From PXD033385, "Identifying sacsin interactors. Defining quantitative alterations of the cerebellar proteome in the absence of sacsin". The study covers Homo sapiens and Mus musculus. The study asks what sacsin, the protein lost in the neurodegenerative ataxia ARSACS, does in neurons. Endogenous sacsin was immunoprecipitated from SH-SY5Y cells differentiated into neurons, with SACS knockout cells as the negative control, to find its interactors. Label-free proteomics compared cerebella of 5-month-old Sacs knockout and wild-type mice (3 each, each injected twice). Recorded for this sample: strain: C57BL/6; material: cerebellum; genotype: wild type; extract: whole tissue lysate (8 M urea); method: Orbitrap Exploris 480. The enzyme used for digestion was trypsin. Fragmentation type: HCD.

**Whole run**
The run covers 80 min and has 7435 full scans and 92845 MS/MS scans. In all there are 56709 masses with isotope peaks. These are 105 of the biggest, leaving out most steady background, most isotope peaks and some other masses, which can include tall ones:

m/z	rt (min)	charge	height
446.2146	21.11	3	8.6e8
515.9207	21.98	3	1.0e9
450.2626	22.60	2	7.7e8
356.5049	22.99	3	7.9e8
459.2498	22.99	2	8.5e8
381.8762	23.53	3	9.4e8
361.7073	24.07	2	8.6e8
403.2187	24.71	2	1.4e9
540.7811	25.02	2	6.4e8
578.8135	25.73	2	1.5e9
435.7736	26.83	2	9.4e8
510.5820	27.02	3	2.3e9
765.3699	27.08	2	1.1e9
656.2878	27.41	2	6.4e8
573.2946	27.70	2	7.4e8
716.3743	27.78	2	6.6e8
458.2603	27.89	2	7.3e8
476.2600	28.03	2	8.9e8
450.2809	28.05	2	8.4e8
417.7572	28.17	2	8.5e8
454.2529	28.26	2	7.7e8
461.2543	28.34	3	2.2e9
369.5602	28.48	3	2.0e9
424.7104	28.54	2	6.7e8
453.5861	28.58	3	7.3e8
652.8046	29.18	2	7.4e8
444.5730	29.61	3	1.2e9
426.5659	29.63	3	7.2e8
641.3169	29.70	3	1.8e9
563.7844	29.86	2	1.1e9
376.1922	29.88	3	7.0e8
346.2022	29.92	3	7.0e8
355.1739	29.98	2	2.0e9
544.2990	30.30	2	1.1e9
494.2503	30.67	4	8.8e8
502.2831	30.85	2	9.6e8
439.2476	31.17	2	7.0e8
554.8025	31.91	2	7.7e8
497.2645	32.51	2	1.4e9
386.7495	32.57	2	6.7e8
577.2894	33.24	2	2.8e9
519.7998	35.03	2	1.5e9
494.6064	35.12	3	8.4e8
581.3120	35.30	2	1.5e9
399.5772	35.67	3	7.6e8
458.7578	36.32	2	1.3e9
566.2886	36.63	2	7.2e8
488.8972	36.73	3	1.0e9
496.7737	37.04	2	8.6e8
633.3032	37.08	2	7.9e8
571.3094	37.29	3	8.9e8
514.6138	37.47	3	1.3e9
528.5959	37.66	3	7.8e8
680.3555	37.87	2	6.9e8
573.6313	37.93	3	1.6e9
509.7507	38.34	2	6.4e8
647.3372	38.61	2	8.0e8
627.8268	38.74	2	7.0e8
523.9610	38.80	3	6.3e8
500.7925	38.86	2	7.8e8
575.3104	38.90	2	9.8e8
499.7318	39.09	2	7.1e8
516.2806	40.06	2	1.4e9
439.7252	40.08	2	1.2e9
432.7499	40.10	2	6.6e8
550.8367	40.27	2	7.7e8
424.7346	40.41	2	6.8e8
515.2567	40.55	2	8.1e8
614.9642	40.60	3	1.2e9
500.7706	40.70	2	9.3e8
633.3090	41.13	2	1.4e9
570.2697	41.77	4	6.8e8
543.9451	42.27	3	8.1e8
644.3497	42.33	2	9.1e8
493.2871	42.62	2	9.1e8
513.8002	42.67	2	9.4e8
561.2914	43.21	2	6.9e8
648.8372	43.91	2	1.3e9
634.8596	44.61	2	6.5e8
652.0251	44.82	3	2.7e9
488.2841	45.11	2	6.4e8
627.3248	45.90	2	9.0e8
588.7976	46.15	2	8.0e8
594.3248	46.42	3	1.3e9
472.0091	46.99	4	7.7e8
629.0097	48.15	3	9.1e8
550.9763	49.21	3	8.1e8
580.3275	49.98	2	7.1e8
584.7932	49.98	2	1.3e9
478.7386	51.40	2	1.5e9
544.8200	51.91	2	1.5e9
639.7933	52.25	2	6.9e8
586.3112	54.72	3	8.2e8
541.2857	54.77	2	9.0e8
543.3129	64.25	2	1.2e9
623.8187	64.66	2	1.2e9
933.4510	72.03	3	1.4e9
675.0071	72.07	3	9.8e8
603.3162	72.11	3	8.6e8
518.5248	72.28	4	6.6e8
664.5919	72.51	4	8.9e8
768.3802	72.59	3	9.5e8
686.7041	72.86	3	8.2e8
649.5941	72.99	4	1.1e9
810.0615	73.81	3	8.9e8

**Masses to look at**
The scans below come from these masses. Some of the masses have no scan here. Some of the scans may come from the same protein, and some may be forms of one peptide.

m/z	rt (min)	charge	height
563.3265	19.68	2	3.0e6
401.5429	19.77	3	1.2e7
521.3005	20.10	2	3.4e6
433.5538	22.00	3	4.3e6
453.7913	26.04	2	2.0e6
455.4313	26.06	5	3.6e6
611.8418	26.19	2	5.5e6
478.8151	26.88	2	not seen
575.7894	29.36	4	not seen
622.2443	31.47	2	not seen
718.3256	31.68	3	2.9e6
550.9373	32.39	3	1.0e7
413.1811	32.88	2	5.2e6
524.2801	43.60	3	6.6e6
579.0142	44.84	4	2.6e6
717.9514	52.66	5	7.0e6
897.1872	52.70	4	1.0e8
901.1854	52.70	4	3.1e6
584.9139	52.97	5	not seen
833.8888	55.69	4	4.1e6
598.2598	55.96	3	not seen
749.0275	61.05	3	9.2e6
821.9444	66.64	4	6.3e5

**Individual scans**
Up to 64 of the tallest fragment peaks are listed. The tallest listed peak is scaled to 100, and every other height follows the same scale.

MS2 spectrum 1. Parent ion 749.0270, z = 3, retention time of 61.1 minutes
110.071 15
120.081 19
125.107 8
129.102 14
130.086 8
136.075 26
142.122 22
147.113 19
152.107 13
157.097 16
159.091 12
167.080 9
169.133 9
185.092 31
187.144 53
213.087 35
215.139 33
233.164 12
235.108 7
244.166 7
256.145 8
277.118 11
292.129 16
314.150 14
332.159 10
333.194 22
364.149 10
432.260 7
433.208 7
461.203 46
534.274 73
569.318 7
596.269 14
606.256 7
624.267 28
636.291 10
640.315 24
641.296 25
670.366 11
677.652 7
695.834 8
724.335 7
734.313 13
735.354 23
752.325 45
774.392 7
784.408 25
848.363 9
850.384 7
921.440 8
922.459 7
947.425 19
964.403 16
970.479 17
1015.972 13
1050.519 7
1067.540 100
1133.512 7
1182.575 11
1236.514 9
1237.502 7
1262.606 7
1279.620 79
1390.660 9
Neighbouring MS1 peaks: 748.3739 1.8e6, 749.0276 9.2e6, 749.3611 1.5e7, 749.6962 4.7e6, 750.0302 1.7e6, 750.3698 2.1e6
Leading candidate: LTPSFEYQPDPWNTHVWK
Conf.: very high
Other contenders: none close
Protein: Nitric oxide synthase 1 (Nos1, Q9Z0J4)
Fragment assignments:
110.071: immonium H
120.081: immonium F
129.102: y1-H2O+
130.086: y1-NH3+
136.075: immonium Y
147.113: y1+
157.097: internal PS-CO
159.091: immonium W
167.080: internal PS-H2O
185.092: internal PS
187.144: a2+
213.087: internal PD
215.139: b2+
235.108: internal SF
277.118: internal FE
292.129: internal YQ
314.150: internal PSF-H2O
332.159: internal PSF
333.194: y2+
364.149: internal SFE
432.260: y3+
433.208: internal TPSF
461.203: internal PSFE
534.274: y8++
569.318: y4+
624.267: internal PSFEY
636.291: internal PWNTH
640.315: y10++
670.366: y5+
677.652: y16+++
695.834: y11-NH3++
735.354: internal PWNTHV
752.325: internal PSFEYQ
784.408: y6+
970.479: y7+
1015.972: y16++
1050.519: y8-NH3+
1067.540: y8+
1182.575: y9+
1279.620: y10+
1390.660: y11-NH3+

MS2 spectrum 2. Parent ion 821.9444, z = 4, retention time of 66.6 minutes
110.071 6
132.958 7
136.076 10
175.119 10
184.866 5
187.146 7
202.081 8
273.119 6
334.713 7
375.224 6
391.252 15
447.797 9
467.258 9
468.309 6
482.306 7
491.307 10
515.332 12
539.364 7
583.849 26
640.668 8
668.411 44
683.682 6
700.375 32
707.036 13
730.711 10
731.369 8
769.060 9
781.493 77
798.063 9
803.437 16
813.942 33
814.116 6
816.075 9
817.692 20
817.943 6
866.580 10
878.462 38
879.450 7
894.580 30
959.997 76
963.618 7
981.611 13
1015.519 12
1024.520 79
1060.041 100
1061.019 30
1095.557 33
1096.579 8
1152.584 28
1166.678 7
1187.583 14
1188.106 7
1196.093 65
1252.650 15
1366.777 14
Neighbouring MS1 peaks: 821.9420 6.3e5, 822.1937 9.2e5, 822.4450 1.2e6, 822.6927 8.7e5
Leading candidate: VRGLIEIISNAAEYENIPIRHHEDNLLR
Conf.: very high
Other contenders: none close
Protein: U5 small nuclear ribonucleoprotein 200 kDa helicase (Snrnp200, Q6P4T2)
Fragment assignments:
110.071: immonium H
136.076: immonium Y
175.119: y1+
202.081: internal SN
273.119: internal SNA
334.713: b6++
391.252: b7++
447.797: b8++
467.258: y11+++
482.306: b9-H2O++
491.307: b9++
515.332: y4+
539.364: b5+
583.849: b11++
668.411: b6+
700.375: y11++
707.036: y17+++
730.711: y18+++
781.493: b7+
813.942: y13++
817.692: prec-NH3++++
817.943: prec-NH3++++ M+1
866.580: a8+
878.462: y14++
894.580: b8+
959.997: y15++
963.618: b9-H2O+
981.611: b9+
1015.519: y8-H2O+
1024.520: y16++
1060.041: y17++
1095.557: y18++
1152.584: y19++
1166.678: b11+
1187.583: y20-NH3++
1196.093: y20++
1252.650: y21++
1366.777: b13+

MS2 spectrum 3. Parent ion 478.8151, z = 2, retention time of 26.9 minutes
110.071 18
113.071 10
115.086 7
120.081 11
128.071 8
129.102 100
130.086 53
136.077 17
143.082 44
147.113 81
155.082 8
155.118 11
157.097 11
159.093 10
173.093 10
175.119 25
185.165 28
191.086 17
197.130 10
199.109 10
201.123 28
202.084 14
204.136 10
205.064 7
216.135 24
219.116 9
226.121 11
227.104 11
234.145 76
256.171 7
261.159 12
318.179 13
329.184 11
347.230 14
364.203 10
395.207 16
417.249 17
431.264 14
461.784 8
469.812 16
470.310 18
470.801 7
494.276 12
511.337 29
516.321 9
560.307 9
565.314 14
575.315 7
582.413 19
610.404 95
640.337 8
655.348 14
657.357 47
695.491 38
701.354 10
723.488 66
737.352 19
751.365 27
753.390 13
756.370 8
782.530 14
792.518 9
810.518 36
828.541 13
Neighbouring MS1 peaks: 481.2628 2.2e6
Leading candidate: QRLLVLSK
Conf.: high
Other contenders: none close
Protein: Nitric oxide synthase 1 (Nos1, Q9Z0J4)
Fragment assignments:
129.102: y1-H2O+
130.086: y1-NH3+
147.113: y1+
216.135: y2-H2O+
234.145: y2+
256.171: b4++
347.230: y3+
469.812: prec-H2O++
470.310: prec-H2O++ M+1
511.337: b4+
582.413: a5+
610.404: b5+
695.491: a6+
723.488: b6+
782.530: a7+
792.518: b7-H2O+
810.518: b7+

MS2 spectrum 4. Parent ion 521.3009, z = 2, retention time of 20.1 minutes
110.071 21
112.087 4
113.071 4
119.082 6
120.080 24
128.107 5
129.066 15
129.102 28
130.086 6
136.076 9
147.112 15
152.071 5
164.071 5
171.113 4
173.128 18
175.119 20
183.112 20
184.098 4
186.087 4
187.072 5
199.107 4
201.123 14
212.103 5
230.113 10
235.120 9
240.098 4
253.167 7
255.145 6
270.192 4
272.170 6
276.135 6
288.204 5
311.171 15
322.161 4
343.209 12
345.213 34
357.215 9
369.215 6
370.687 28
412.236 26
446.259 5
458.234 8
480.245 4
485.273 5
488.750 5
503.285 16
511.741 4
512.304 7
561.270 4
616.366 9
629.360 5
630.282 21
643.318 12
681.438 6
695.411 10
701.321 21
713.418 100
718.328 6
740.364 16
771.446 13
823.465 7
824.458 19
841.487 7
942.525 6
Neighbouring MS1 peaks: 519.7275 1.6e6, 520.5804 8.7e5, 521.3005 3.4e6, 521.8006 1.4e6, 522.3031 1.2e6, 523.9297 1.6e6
Leading candidate: VTQPLGTPTK
Conf.: very high
Other contenders: none close
Protein: Nitric oxide synthase 1 (Nos1, Q9Z0J4)
Fragment assignments:
129.102: y1-H2O+
130.086: y1-NH3+
147.112: y1+
171.113: internal LG
173.128: a2+
183.112: b2-H2O+
199.107: internal TP
201.123: b2+
212.103: internal TQ-H2O
230.113: internal TQ
311.171: b3-H2O+
345.213: y3+
357.215: y7++
369.215: internal PLGT
412.236: y8-H2O++
446.259: y4+
485.273: y5-H2O+
503.285: y5+
616.366: y6+
695.411: y7-H2O+
713.418: y7+
823.465: y8-H2O+
824.458: y8-NH3+
942.525: y9+

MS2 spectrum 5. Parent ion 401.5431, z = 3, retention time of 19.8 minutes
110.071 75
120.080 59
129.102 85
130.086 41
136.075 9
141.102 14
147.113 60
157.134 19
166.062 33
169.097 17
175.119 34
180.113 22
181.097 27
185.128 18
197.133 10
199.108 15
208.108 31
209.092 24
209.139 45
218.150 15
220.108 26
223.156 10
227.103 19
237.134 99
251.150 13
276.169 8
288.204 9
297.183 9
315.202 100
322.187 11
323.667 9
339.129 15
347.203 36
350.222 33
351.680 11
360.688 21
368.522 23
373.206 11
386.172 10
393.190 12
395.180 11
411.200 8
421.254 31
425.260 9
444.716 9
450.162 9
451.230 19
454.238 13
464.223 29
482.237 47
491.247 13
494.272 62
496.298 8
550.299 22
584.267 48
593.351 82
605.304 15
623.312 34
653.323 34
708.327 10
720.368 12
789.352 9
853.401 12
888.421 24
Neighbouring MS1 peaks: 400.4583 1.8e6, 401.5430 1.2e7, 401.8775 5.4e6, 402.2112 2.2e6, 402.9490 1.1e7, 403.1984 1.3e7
Leading candidate: VHLAEPSGD(-h2o)PAK
Conf.: moderate
Other contenders: VHLAEPS(-h2o)GDPAK - very low
Protein: 14 kDa phosphohistidine phosphatase (Phpt1, Q9DAK9)
Fragment assignments for the first candidate:
110.071: immonium H
129.102: y1-H2O+
130.086: y1-NH3+
147.113: y1+
209.139: a2+
218.150: y2+
237.134: b2+
315.202: y3+
322.187: internal HLA
339.129: internal PSGD(-h2o)
350.222: b3+
368.522: y11+++
421.254: b4+
444.716: b9++
451.230: y5-H2O+
550.299: b5+
653.323: y7+
853.401: y9+
888.421: b9+

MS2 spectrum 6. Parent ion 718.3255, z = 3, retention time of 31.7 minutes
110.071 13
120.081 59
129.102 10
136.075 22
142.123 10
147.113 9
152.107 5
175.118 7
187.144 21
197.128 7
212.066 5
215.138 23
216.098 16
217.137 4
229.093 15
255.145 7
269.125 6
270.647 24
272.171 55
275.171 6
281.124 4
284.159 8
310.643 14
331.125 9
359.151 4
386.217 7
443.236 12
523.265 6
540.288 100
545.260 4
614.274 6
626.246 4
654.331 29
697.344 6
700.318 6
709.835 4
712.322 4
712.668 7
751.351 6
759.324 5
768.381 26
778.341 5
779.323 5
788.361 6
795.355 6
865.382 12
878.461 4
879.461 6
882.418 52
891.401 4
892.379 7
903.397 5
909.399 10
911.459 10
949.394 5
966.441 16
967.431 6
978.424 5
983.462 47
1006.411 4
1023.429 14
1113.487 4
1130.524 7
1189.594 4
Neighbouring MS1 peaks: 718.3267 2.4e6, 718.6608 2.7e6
Leading candidate: LTSQDSYNNFTNNNPGNPR
Conf.: very high
Other contenders: none close
Protein: BCAS3 microtubule associated cell migration factor (Bcas3, Q8CCN5)
Fragment assignments:
120.081: immonium F
136.075: immonium Y
175.118: y1+
187.144: a2+
197.128: b2-H2O+
215.138: b2+
216.098: internal SQ
229.093: internal NN
255.145: y2-NH3+
269.125: internal NPG
270.647: y5++
272.171: y2+
284.159: b3-H2O+
331.125: internal SQD
386.217: y3+
443.236: y4+
523.265: y5-NH3+
540.288: y5+
545.260: b5+
614.274: b6-H2O+
654.331: y6+
712.322: prec-H2O+++
751.351: y7-NH3+
768.381: y7+
795.355: b7+
865.382: y8-NH3+
882.418: y8+
892.379: b8-NH3+
909.399: b8+
966.441: y9-NH3+
983.462: y9+
1006.411: b9-NH3+
1023.429: b9+
1130.524: y10+

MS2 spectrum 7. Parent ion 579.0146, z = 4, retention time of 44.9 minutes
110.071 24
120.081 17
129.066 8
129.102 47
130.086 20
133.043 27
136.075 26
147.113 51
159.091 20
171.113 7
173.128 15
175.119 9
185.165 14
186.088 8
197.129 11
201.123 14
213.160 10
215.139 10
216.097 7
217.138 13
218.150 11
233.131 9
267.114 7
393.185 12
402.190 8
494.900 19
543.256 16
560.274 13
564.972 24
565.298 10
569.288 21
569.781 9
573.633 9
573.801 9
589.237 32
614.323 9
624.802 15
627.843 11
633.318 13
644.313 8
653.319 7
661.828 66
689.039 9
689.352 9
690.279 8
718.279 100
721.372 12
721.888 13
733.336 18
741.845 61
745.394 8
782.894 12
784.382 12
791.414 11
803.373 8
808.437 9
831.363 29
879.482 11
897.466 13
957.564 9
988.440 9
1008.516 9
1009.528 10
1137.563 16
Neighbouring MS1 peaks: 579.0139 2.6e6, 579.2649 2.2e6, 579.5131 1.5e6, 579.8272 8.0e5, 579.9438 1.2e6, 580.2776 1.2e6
Leading candidate: MREGDELC(cam)GQEEAFRTWAK
Conf.: very high
Other contenders: none close
Protein: Nitric oxide synthase 1 (Nos1, Q9Z0J4)
Fragment assignments:
120.081: immonium F
129.102: y1-H2O+
130.086: y1-NH3+
133.043: immonium C(cam)
147.113: y1+
159.091: immonium W
186.088: internal GQ
201.123: y2-NH3+
218.150: y2+
494.900: y12+++
560.274: y9-H2O++
569.288: y9++
589.237: b5+
624.802: y10-NH3++
633.318: y10++
653.319: y11-NH3++
661.828: y11++
718.279: b6+
733.336: y12-NH3++
741.845: y12++
791.414: y6-NH3+
803.373: a7+
808.437: y6+
831.363: b7+
879.482: y7+
1008.516: y8+
1009.528: y8+ M+1
1137.563: y9+

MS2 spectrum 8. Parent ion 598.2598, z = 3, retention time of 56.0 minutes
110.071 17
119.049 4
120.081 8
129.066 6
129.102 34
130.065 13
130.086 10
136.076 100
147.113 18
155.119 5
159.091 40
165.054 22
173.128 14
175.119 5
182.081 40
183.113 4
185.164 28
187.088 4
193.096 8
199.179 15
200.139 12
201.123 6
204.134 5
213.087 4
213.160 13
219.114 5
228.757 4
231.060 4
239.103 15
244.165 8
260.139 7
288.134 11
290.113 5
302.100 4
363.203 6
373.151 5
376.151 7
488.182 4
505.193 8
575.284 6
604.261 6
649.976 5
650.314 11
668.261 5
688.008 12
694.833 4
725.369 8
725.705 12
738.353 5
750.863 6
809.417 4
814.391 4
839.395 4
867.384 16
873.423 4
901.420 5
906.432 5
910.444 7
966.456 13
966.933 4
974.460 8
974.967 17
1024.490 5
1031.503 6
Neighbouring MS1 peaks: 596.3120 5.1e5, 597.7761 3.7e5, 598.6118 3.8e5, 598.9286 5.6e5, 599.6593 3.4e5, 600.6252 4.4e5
Leading candidate: AKYPDYEVTWADDGY
Conf.: very high
Other contenders: none close
Protein: 14 kDa phosphohistidine phosphatase (Phpt1, Q9DAK9)
Fragment assignments:
136.076: immonium Y
159.091: immonium W
182.081: y1+
183.113: b2-NH3+
200.139: b2+
239.103: y2+
302.100: internal ADD
363.203: b3+
373.151: internal WAD
376.151: internal YPD
505.193: internal PDYE
575.284: b5+
604.261: internal PDYEV
738.353: b6+
839.395: a7+
867.384: b7+
966.456: b8+

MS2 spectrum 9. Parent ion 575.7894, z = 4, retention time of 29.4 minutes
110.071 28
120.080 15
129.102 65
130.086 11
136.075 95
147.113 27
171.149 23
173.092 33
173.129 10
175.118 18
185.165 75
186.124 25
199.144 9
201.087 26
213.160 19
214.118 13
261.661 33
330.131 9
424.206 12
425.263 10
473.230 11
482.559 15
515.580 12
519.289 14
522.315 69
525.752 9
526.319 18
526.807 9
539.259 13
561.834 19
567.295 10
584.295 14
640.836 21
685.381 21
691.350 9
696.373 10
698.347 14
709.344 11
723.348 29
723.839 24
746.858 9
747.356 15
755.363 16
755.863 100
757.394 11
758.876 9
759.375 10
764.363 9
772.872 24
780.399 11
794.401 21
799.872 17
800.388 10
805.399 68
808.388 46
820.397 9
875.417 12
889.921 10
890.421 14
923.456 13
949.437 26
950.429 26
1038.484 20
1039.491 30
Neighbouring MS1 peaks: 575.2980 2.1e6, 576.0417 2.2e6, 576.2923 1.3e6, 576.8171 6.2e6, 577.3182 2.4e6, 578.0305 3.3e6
Leading candidate: no reliable match

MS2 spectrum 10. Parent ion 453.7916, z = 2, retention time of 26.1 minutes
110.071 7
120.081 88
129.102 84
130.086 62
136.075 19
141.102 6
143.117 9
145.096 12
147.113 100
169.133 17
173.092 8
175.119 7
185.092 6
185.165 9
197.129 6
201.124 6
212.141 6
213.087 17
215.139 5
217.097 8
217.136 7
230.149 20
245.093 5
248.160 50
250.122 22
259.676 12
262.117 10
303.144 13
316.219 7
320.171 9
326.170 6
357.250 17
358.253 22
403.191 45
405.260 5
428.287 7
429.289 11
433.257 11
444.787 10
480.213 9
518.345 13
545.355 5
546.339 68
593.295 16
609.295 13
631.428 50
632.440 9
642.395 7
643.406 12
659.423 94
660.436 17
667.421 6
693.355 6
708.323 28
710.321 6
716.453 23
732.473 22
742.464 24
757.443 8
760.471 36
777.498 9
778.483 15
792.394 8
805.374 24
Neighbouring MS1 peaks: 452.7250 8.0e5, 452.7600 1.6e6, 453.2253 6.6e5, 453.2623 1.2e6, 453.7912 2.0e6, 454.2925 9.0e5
Leading candidate: YRILITK
Conf.: very high
Other contenders: none close
Protein: Rab GTPase-activating protein 1 (Rabgap1, A2AWA9) (or a close relative)
Fragment assignments:
129.102: y1-H2O+
130.086: y1-NH3+
136.075: immonium Y
147.113: y1+
197.129: internal IT-H2O
215.139: internal IT
230.149: y2-H2O+
248.160: y2+
303.144: b2-NH3+
320.171: b2+
405.260: a3+
433.257: b3+
444.787: prec-H2O++
518.345: a4+
546.339: b4+
631.428: a5+
642.395: b5-NH3+
659.423: b5+
732.473: a6+
742.464: b6-H2O+
760.471: b6+

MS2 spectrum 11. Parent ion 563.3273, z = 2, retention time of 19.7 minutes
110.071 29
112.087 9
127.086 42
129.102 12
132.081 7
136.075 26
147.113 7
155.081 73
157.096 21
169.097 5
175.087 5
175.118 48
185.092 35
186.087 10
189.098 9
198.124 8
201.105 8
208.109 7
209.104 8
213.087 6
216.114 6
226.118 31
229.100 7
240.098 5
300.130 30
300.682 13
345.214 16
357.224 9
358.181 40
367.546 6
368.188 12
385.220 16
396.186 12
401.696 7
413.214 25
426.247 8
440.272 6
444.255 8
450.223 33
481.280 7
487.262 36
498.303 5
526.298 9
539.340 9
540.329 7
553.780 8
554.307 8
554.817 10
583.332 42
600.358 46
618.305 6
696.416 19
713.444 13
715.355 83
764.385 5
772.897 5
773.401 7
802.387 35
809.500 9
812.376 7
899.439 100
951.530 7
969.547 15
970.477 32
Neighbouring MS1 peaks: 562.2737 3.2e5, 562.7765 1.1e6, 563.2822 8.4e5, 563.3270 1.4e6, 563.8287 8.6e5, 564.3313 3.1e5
Leading candidate: GGGQIIPTARR
Conf.: high
Other contenders: none close
Protein: Elongation factor 2 (Eef2, P58252) (or a close relative)
Fragment assignments:
112.087: immonium R-NH3
175.118: y1+
300.130: b4+
300.682: y5++
357.224: y6++
385.220: a5+
396.186: b5-NH3+
413.214: b5+
426.247: internal PTAR
498.303: a6+
526.298: b6+
554.817: prec-NH3++
583.332: y5-NH3+
600.358: y5+
696.416: y6-NH3+
713.444: y6+
809.500: y7-NH3+
951.530: b10+
Likely co-fragmented peptide: GPAPSPMPQSR (2+, m/z 562.78): b2+ 155.081, b3+ 226.118, y4+ 487.262, y5+ 618.305, y6+ 715.355, y7+ 802.387, y8+ 899.439, y9+ 970.477

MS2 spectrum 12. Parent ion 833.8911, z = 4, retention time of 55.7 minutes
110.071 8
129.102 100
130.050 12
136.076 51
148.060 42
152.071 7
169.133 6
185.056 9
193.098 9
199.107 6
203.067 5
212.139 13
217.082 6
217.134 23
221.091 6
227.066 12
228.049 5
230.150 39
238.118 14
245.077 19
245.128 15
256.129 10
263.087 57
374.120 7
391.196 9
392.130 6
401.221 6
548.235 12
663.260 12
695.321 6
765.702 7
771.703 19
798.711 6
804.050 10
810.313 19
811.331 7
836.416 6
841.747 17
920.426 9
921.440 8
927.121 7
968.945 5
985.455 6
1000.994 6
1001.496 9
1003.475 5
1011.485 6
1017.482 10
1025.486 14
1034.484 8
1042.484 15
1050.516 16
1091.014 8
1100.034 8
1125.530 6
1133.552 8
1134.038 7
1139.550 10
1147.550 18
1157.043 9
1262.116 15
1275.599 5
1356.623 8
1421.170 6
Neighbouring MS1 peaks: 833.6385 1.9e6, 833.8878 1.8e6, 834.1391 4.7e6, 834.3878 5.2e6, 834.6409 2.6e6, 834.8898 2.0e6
Leading candidate: not identified

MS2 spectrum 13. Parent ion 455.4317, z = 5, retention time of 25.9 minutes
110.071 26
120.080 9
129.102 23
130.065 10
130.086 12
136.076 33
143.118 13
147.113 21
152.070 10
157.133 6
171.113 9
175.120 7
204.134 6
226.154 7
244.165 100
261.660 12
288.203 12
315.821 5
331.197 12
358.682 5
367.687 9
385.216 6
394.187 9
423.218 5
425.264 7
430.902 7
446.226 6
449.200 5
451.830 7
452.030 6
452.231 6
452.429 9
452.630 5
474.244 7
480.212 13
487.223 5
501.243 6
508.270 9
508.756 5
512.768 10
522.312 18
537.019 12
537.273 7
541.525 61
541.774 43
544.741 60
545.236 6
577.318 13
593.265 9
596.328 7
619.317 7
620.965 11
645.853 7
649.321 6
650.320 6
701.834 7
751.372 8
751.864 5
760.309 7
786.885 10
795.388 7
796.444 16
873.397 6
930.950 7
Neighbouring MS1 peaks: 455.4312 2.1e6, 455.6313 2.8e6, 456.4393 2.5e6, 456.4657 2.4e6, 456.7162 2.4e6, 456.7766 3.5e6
Leading candidate: unidentified

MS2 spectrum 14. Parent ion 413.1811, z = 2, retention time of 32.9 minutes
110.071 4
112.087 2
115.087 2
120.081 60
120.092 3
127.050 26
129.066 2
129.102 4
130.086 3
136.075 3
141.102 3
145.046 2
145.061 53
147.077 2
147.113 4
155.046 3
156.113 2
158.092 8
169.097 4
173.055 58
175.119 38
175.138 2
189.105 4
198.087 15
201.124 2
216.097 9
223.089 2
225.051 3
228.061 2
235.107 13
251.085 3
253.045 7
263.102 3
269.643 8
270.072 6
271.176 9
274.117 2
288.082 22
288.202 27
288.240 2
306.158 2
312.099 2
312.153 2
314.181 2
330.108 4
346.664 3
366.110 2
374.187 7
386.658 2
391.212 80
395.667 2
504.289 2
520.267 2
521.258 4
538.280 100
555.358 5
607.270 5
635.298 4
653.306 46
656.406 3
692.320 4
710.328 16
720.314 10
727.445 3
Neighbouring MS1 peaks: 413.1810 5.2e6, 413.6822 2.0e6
Leading candidate: DGDFCIR
Conf.: high
Other contenders: none close
Protein: Calpain-2 catalytic subunit (Capn2, O08529) (or a close relative)
Fragment assignments:
112.087: immonium R-NH3
120.081: immonium F
145.061: a2+
155.046: b2-H2O+
158.092: y1-NH3+
173.055: b2+
175.119: y1+
223.089: internal FC-CO
235.107: internal DF-CO
251.085: internal FC
263.102: internal DF
269.643: y4++
270.072: b3-H2O+
271.176: y2-NH3+
288.082: b3+
288.202: y2+
346.664: y6-H2O++
366.110: internal DFC
374.187: y3-NH3+
391.212: y3+
520.267: y4-H2O+
521.258: y4-NH3+
538.280: y4+
635.298: y5-H2O+
653.306: y5+
692.320: y6-H2O+
710.328: y6+

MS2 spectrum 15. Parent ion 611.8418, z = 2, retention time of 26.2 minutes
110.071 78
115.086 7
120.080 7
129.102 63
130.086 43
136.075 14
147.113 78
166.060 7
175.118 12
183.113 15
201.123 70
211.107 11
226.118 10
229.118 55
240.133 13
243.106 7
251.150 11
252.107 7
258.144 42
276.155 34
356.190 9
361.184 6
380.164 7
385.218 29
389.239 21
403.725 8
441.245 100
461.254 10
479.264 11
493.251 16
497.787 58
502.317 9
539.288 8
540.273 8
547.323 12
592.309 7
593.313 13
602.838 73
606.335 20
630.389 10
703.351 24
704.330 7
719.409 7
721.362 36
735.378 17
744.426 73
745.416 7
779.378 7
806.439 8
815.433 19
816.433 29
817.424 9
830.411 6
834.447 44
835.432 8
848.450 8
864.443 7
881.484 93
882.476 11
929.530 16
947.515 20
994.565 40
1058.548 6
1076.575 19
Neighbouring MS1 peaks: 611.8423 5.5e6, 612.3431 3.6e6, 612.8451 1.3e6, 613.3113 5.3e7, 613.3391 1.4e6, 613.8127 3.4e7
Leading candidate: EVIHNQLLEK
Conf.: very high
Other contenders: none close
Protein: Prefoldin subunit 1 (Pfdn1, Q9CWM4)
Fragment assignments:
110.071: immonium H
129.102: y1-H2O+
130.086: y1-NH3+
147.113: y1+
201.123: a2+
211.107: b2-H2O+
229.118: b2+
243.106: internal NQ
251.150: internal IH
252.107: internal HN
258.144: y2-H2O+
276.155: y2+
356.190: internal NQL
361.184: b6++
380.164: internal HNQ
389.239: y3+
441.245: y7++
461.254: b4-H2O+
479.264: b4+
493.251: internal IHNQ
497.787: y8++
502.317: y4+
547.323: y9++
602.838: prec-H2O++
703.351: b6-H2O+
704.330: b6-NH3+
721.362: b6+
744.426: y6+
816.433: b7-H2O+
817.424: b7-NH3+
834.447: b7+
881.484: y7+
994.565: y8+
1076.575: b9+

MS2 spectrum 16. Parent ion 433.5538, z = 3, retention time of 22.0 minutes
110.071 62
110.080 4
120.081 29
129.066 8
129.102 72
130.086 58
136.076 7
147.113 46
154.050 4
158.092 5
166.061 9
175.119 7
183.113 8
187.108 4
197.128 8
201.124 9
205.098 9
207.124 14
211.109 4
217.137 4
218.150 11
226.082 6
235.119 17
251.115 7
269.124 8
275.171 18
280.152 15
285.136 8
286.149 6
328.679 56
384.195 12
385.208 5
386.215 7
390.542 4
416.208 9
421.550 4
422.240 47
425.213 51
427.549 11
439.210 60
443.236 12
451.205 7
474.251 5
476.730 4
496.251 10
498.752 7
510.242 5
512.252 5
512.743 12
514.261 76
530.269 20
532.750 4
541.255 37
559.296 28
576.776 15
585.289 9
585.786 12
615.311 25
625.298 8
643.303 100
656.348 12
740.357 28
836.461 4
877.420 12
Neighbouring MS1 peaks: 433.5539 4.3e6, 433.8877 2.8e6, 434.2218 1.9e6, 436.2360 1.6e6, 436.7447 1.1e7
Leading candidate: ERLDEPHFGAK
Conf.: very high
Other contenders: none close
Protein: Protein phosphatase 1L (Ppm1l, Q8BHN0)
Fragment assignments:
110.071: immonium H
120.081: immonium F
129.066: internal GA
129.102: y1-H2O+
130.086: y1-NH3+
147.113: y1+
201.124: y2-NH3+
205.098: internal FG
207.124: internal PH-CO
218.150: y2+
235.119: internal PH
269.124: b2-NH3+
275.171: y3+
280.152: y5++
285.136: internal HF
286.149: b2+
328.679: y6++
384.195: y7-H2O++
390.542: y10+++
422.240: y4+
427.549: prec-H2O+++
439.210: b7++
496.251: b4-H2O+
510.242: internal PHFGA
512.743: b8++
514.261: b4+
532.750: b9-NH3++
541.255: b9++
559.296: y5+
576.776: b10++
615.311: a5+
625.298: b5-H2O+
643.303: b5+
656.348: y6+
740.357: b6+
877.420: b7+

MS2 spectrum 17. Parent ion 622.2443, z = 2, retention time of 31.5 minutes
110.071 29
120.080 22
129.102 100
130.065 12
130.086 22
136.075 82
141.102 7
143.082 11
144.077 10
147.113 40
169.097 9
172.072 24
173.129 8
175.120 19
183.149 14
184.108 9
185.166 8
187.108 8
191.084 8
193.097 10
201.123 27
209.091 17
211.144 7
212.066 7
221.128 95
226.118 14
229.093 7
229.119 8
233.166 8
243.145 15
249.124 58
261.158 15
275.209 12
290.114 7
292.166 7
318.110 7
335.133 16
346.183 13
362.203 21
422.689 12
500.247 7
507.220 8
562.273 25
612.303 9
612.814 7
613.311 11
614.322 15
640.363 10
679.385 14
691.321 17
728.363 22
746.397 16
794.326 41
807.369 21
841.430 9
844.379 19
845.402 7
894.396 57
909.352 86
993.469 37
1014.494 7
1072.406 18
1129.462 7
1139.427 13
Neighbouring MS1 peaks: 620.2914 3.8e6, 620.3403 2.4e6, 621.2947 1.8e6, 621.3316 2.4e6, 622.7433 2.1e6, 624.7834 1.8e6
Leading candidate: NGYDCECLGGGR
Conf.: very high
Other contenders: none close
Protein: 14 kDa phosphohistidine phosphatase (Phpt1, Q9DAK9)
Fragment assignments:
136.075: immonium Y
144.077: a2+
172.072: b2+
175.120: y1+
318.110: b3-NH3+
335.133: b3+
346.183: y4+
562.273: y6+
691.321: y7+
794.326: y8+
909.352: y9+
1072.406: y10+
1129.462: y11+

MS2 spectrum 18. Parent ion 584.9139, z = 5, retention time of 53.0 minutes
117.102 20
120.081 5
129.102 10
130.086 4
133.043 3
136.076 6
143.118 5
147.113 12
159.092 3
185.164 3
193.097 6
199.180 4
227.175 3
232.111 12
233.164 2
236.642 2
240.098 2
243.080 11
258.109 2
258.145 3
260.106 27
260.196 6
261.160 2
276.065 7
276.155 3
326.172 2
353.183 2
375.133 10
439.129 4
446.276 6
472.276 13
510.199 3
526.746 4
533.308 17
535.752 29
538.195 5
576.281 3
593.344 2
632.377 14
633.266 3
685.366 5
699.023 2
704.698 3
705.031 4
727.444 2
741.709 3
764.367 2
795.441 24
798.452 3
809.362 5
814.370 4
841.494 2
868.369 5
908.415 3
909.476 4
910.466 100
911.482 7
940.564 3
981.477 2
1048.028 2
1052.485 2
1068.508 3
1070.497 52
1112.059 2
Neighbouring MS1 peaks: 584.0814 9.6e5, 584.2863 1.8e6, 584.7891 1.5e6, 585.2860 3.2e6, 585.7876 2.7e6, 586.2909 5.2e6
Leading candidate: GYEEVHVPALKPKPFGSEEQLLPVEK
Conf.: low
Other contenders: none close
Protein: U5 small nuclear ribonucleoprotein 200 kDa helicase (Snrnp200, Q6P4T2), if the peptide is right
Fragment assignments:
120.081: immonium F
129.102: y1-H2O+
130.086: y1-NH3+
136.076: immonium Y
147.113: y1+
193.097: a2+
236.642: y4++
258.145: y2-H2O+
276.155: y2+
326.172: internal PVE
472.276: y4+
699.023: b19+++
741.709: b20+++
814.370: b7+
910.466: b17-NH3++
1048.028: b19++
1112.059: b20++

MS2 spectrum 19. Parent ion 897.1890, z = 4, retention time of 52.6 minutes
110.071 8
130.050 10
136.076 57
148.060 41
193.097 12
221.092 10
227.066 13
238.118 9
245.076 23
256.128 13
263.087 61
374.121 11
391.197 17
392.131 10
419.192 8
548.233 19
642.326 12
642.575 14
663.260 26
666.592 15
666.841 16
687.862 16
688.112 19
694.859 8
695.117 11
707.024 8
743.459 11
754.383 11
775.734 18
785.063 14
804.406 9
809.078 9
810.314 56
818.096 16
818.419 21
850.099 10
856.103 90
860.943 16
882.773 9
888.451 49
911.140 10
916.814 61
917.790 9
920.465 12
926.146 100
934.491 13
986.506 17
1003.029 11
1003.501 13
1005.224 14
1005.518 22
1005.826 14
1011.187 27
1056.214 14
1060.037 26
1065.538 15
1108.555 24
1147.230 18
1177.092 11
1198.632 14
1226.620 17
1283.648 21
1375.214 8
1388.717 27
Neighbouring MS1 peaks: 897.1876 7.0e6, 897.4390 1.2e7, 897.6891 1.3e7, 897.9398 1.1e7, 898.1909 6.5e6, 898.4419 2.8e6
Leading candidate: IRTKPFPWGDGNHTLFHNPHVNPLPTGYEDE
Conf.: very high
Other contenders: none close
Protein: Cytochrome c oxidase subunit 6A1, mitochondrial (Cox6a1, P43024)
Fragment assignments:
110.071: immonium H
130.050: y1-H2O+
136.076: immonium Y
148.060: y1+
193.097: internal GY-CO
221.092: internal GY
238.118: internal PTG-H2O
245.076: y2-H2O+
256.128: internal PTG
263.087: y2+
374.121: y3-H2O+
392.131: y3+
419.192: internal PTGY
548.233: internal PTGYE
663.260: internal PTGYED
707.024: b18+++
743.459: b6+
785.063: b20+++
804.406: b14++
810.314: y7+
818.096: b21+++
856.103: b22+++
860.943: b15++
888.451: b23+++
926.146: b24+++
934.491: b16++
1011.187: b27+++
1060.037: b18++
1065.538: b28+++
1108.555: b19++
1177.092: b20++
1198.632: b10+
1226.620: b21++
1283.648: b22++
1388.717: b24++

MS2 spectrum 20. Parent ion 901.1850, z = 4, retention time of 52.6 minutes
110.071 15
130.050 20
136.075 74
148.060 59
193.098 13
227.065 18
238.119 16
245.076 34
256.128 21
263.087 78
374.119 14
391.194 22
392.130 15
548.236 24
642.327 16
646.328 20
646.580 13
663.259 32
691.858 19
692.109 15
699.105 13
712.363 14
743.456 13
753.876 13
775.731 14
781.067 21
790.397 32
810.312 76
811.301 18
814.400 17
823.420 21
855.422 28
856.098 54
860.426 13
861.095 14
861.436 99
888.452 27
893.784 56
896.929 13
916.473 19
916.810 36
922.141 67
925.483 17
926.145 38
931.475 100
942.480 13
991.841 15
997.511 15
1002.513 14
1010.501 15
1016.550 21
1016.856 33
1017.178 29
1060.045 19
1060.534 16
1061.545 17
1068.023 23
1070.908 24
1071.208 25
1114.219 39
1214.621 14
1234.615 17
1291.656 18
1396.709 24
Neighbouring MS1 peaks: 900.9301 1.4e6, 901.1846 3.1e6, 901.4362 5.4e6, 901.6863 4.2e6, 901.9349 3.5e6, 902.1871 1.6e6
Leading candidate: IRTKPFPW(ox)GDGNHTLFHNPHVNPLPTGYEDE
Conf.: very low
Other contenders: IRTKPFP(ox)WGDGNHTLFHNPHVNPLPTGYEDE - very low
Protein: Cytochrome c oxidase subunit 6A1, mitochondrial (Cox6a1, P43024), if the peptide is right
Fragment assignments for the first candidate:
110.071: immonium H
130.050: y1-H2O+
136.075: immonium Y
148.060: y1+
238.119: internal PTG-H2O
245.076: y2-H2O+
256.128: internal PTG
263.087: y2+
374.119: y3-H2O+
392.130: y3+
548.236: internal PTGYE
663.259: internal PTGYED
712.363: b18+++
743.456: b6+
790.397: b20+++
810.312: y7+
823.420: b21+++
860.426: b15-NH3++
861.436: b22+++
893.784: b23+++
896.929: prec-NH3++++
931.475: b24+++
942.480: b16++
997.511: b26+++
1002.513: b17-NH3++
1068.023: b18++
1214.621: b10+
1234.615: b21++
1291.656: b22++
1396.709: b24++

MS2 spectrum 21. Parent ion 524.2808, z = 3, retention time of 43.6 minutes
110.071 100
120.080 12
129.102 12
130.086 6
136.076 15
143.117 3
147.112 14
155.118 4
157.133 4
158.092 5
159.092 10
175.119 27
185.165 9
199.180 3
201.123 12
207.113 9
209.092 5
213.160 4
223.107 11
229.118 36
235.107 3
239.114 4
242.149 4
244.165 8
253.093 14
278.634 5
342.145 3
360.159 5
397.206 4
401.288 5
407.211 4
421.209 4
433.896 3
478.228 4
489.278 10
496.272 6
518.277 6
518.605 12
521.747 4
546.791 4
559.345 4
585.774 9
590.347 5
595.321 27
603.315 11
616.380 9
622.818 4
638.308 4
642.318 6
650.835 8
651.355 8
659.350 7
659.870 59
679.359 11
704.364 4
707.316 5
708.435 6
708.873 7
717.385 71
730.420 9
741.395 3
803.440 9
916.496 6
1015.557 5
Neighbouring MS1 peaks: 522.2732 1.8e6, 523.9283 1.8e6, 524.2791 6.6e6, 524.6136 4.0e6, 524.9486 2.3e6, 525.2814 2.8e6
Leading candidate: HDFRVWNSQLIR
Conf.: very high
Other contenders: none close
Protein: Nitric oxide synthase 1 (Nos1, Q9Z0J4)
Fragment assignments:
110.071: immonium H
120.080: immonium F
158.092: y1-NH3+
159.092: immonium W
175.119: y1+
242.149: internal QL
253.093: b2+
278.634: b4++
401.288: y3+
421.209: b6++
478.228: b7++
518.277: prec-H2O+++
518.605: prec-NH3+++
521.747: b8++
585.774: b9++
616.380: y5+
638.308: b5-NH3+
642.318: b10++
651.355: y10-NH3++
659.870: y10++
708.873: y11-NH3++
717.385: y11++
730.420: y6+
916.496: y7+
1015.557: y8+

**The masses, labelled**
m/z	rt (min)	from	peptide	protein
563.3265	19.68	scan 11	GGGQIIPTARR	Eef2 (or a close relative)
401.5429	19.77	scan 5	VHLAEPSGD(-h2o)PAK (site uncertain)	Phpt1
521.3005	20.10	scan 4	VTQPLGTPTK	Nos1
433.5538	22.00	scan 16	ERLDEPHFGAK	Ppm1l
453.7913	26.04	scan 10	YRILITK	Rabgap1 (or a close relative)
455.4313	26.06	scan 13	unknown	-
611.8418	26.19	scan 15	EVIHNQLLEK	Pfdn1
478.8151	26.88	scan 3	QRLLVLSK	Nos1
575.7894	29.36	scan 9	unknown	-
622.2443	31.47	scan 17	NGYDCECLGGGR	Phpt1
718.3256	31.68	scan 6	LTSQDSYNNFTNNNPGNPR	Bcas3
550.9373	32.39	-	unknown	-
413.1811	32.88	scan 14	DGDFCIR	Capn2 (or a close relative)
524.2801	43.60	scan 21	HDFRVWNSQLIR	Nos1
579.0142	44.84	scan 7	MREGDELC(cam)GQEEAFRTWAK	Nos1
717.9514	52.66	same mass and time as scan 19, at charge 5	IRTKPFPWGDGNHTLFHNPHVNPLPTGYEDE	Cox6a1
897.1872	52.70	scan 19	IRTKPFPWGDGNHTLFHNPHVNPLPTGYEDE	Cox6a1
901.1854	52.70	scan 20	IRTKPFPW(ox)GDGNHTLFHNPHVNPLPTGYEDE (only a guess)	Cox6a1, if the peptide is right
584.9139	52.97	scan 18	GYEEVHVPALKPKPFGSEEQLLPVEK (uncertain)	Snrnp200, if the peptide is right
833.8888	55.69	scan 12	unknown	-
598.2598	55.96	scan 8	AKYPDYEVTWADDGY	Phpt1
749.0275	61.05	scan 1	LTPSFEYQPDPWNTHVWK	Nos1
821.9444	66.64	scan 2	VRGLIEIISNAAEYENIPIRHHEDNLLR	Snrnp200

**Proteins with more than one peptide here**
- Scans 1, 3, 4, 7 and 21: 5 peptides of Nitric oxide synthase 1 (Nos1, Q9Z0J4). These scans cover residues 122-131, 470-481, 700-717, 914-932 and 1123-1130 of its 1429 residues.
- Scans 5, 8 and 17: 3 peptides of 14 kDa phosphohistidine phosphatase (Phpt1, Q9DAK9). These scans cover residues 26-37, 66-77 and 110-124 of its 124 residues.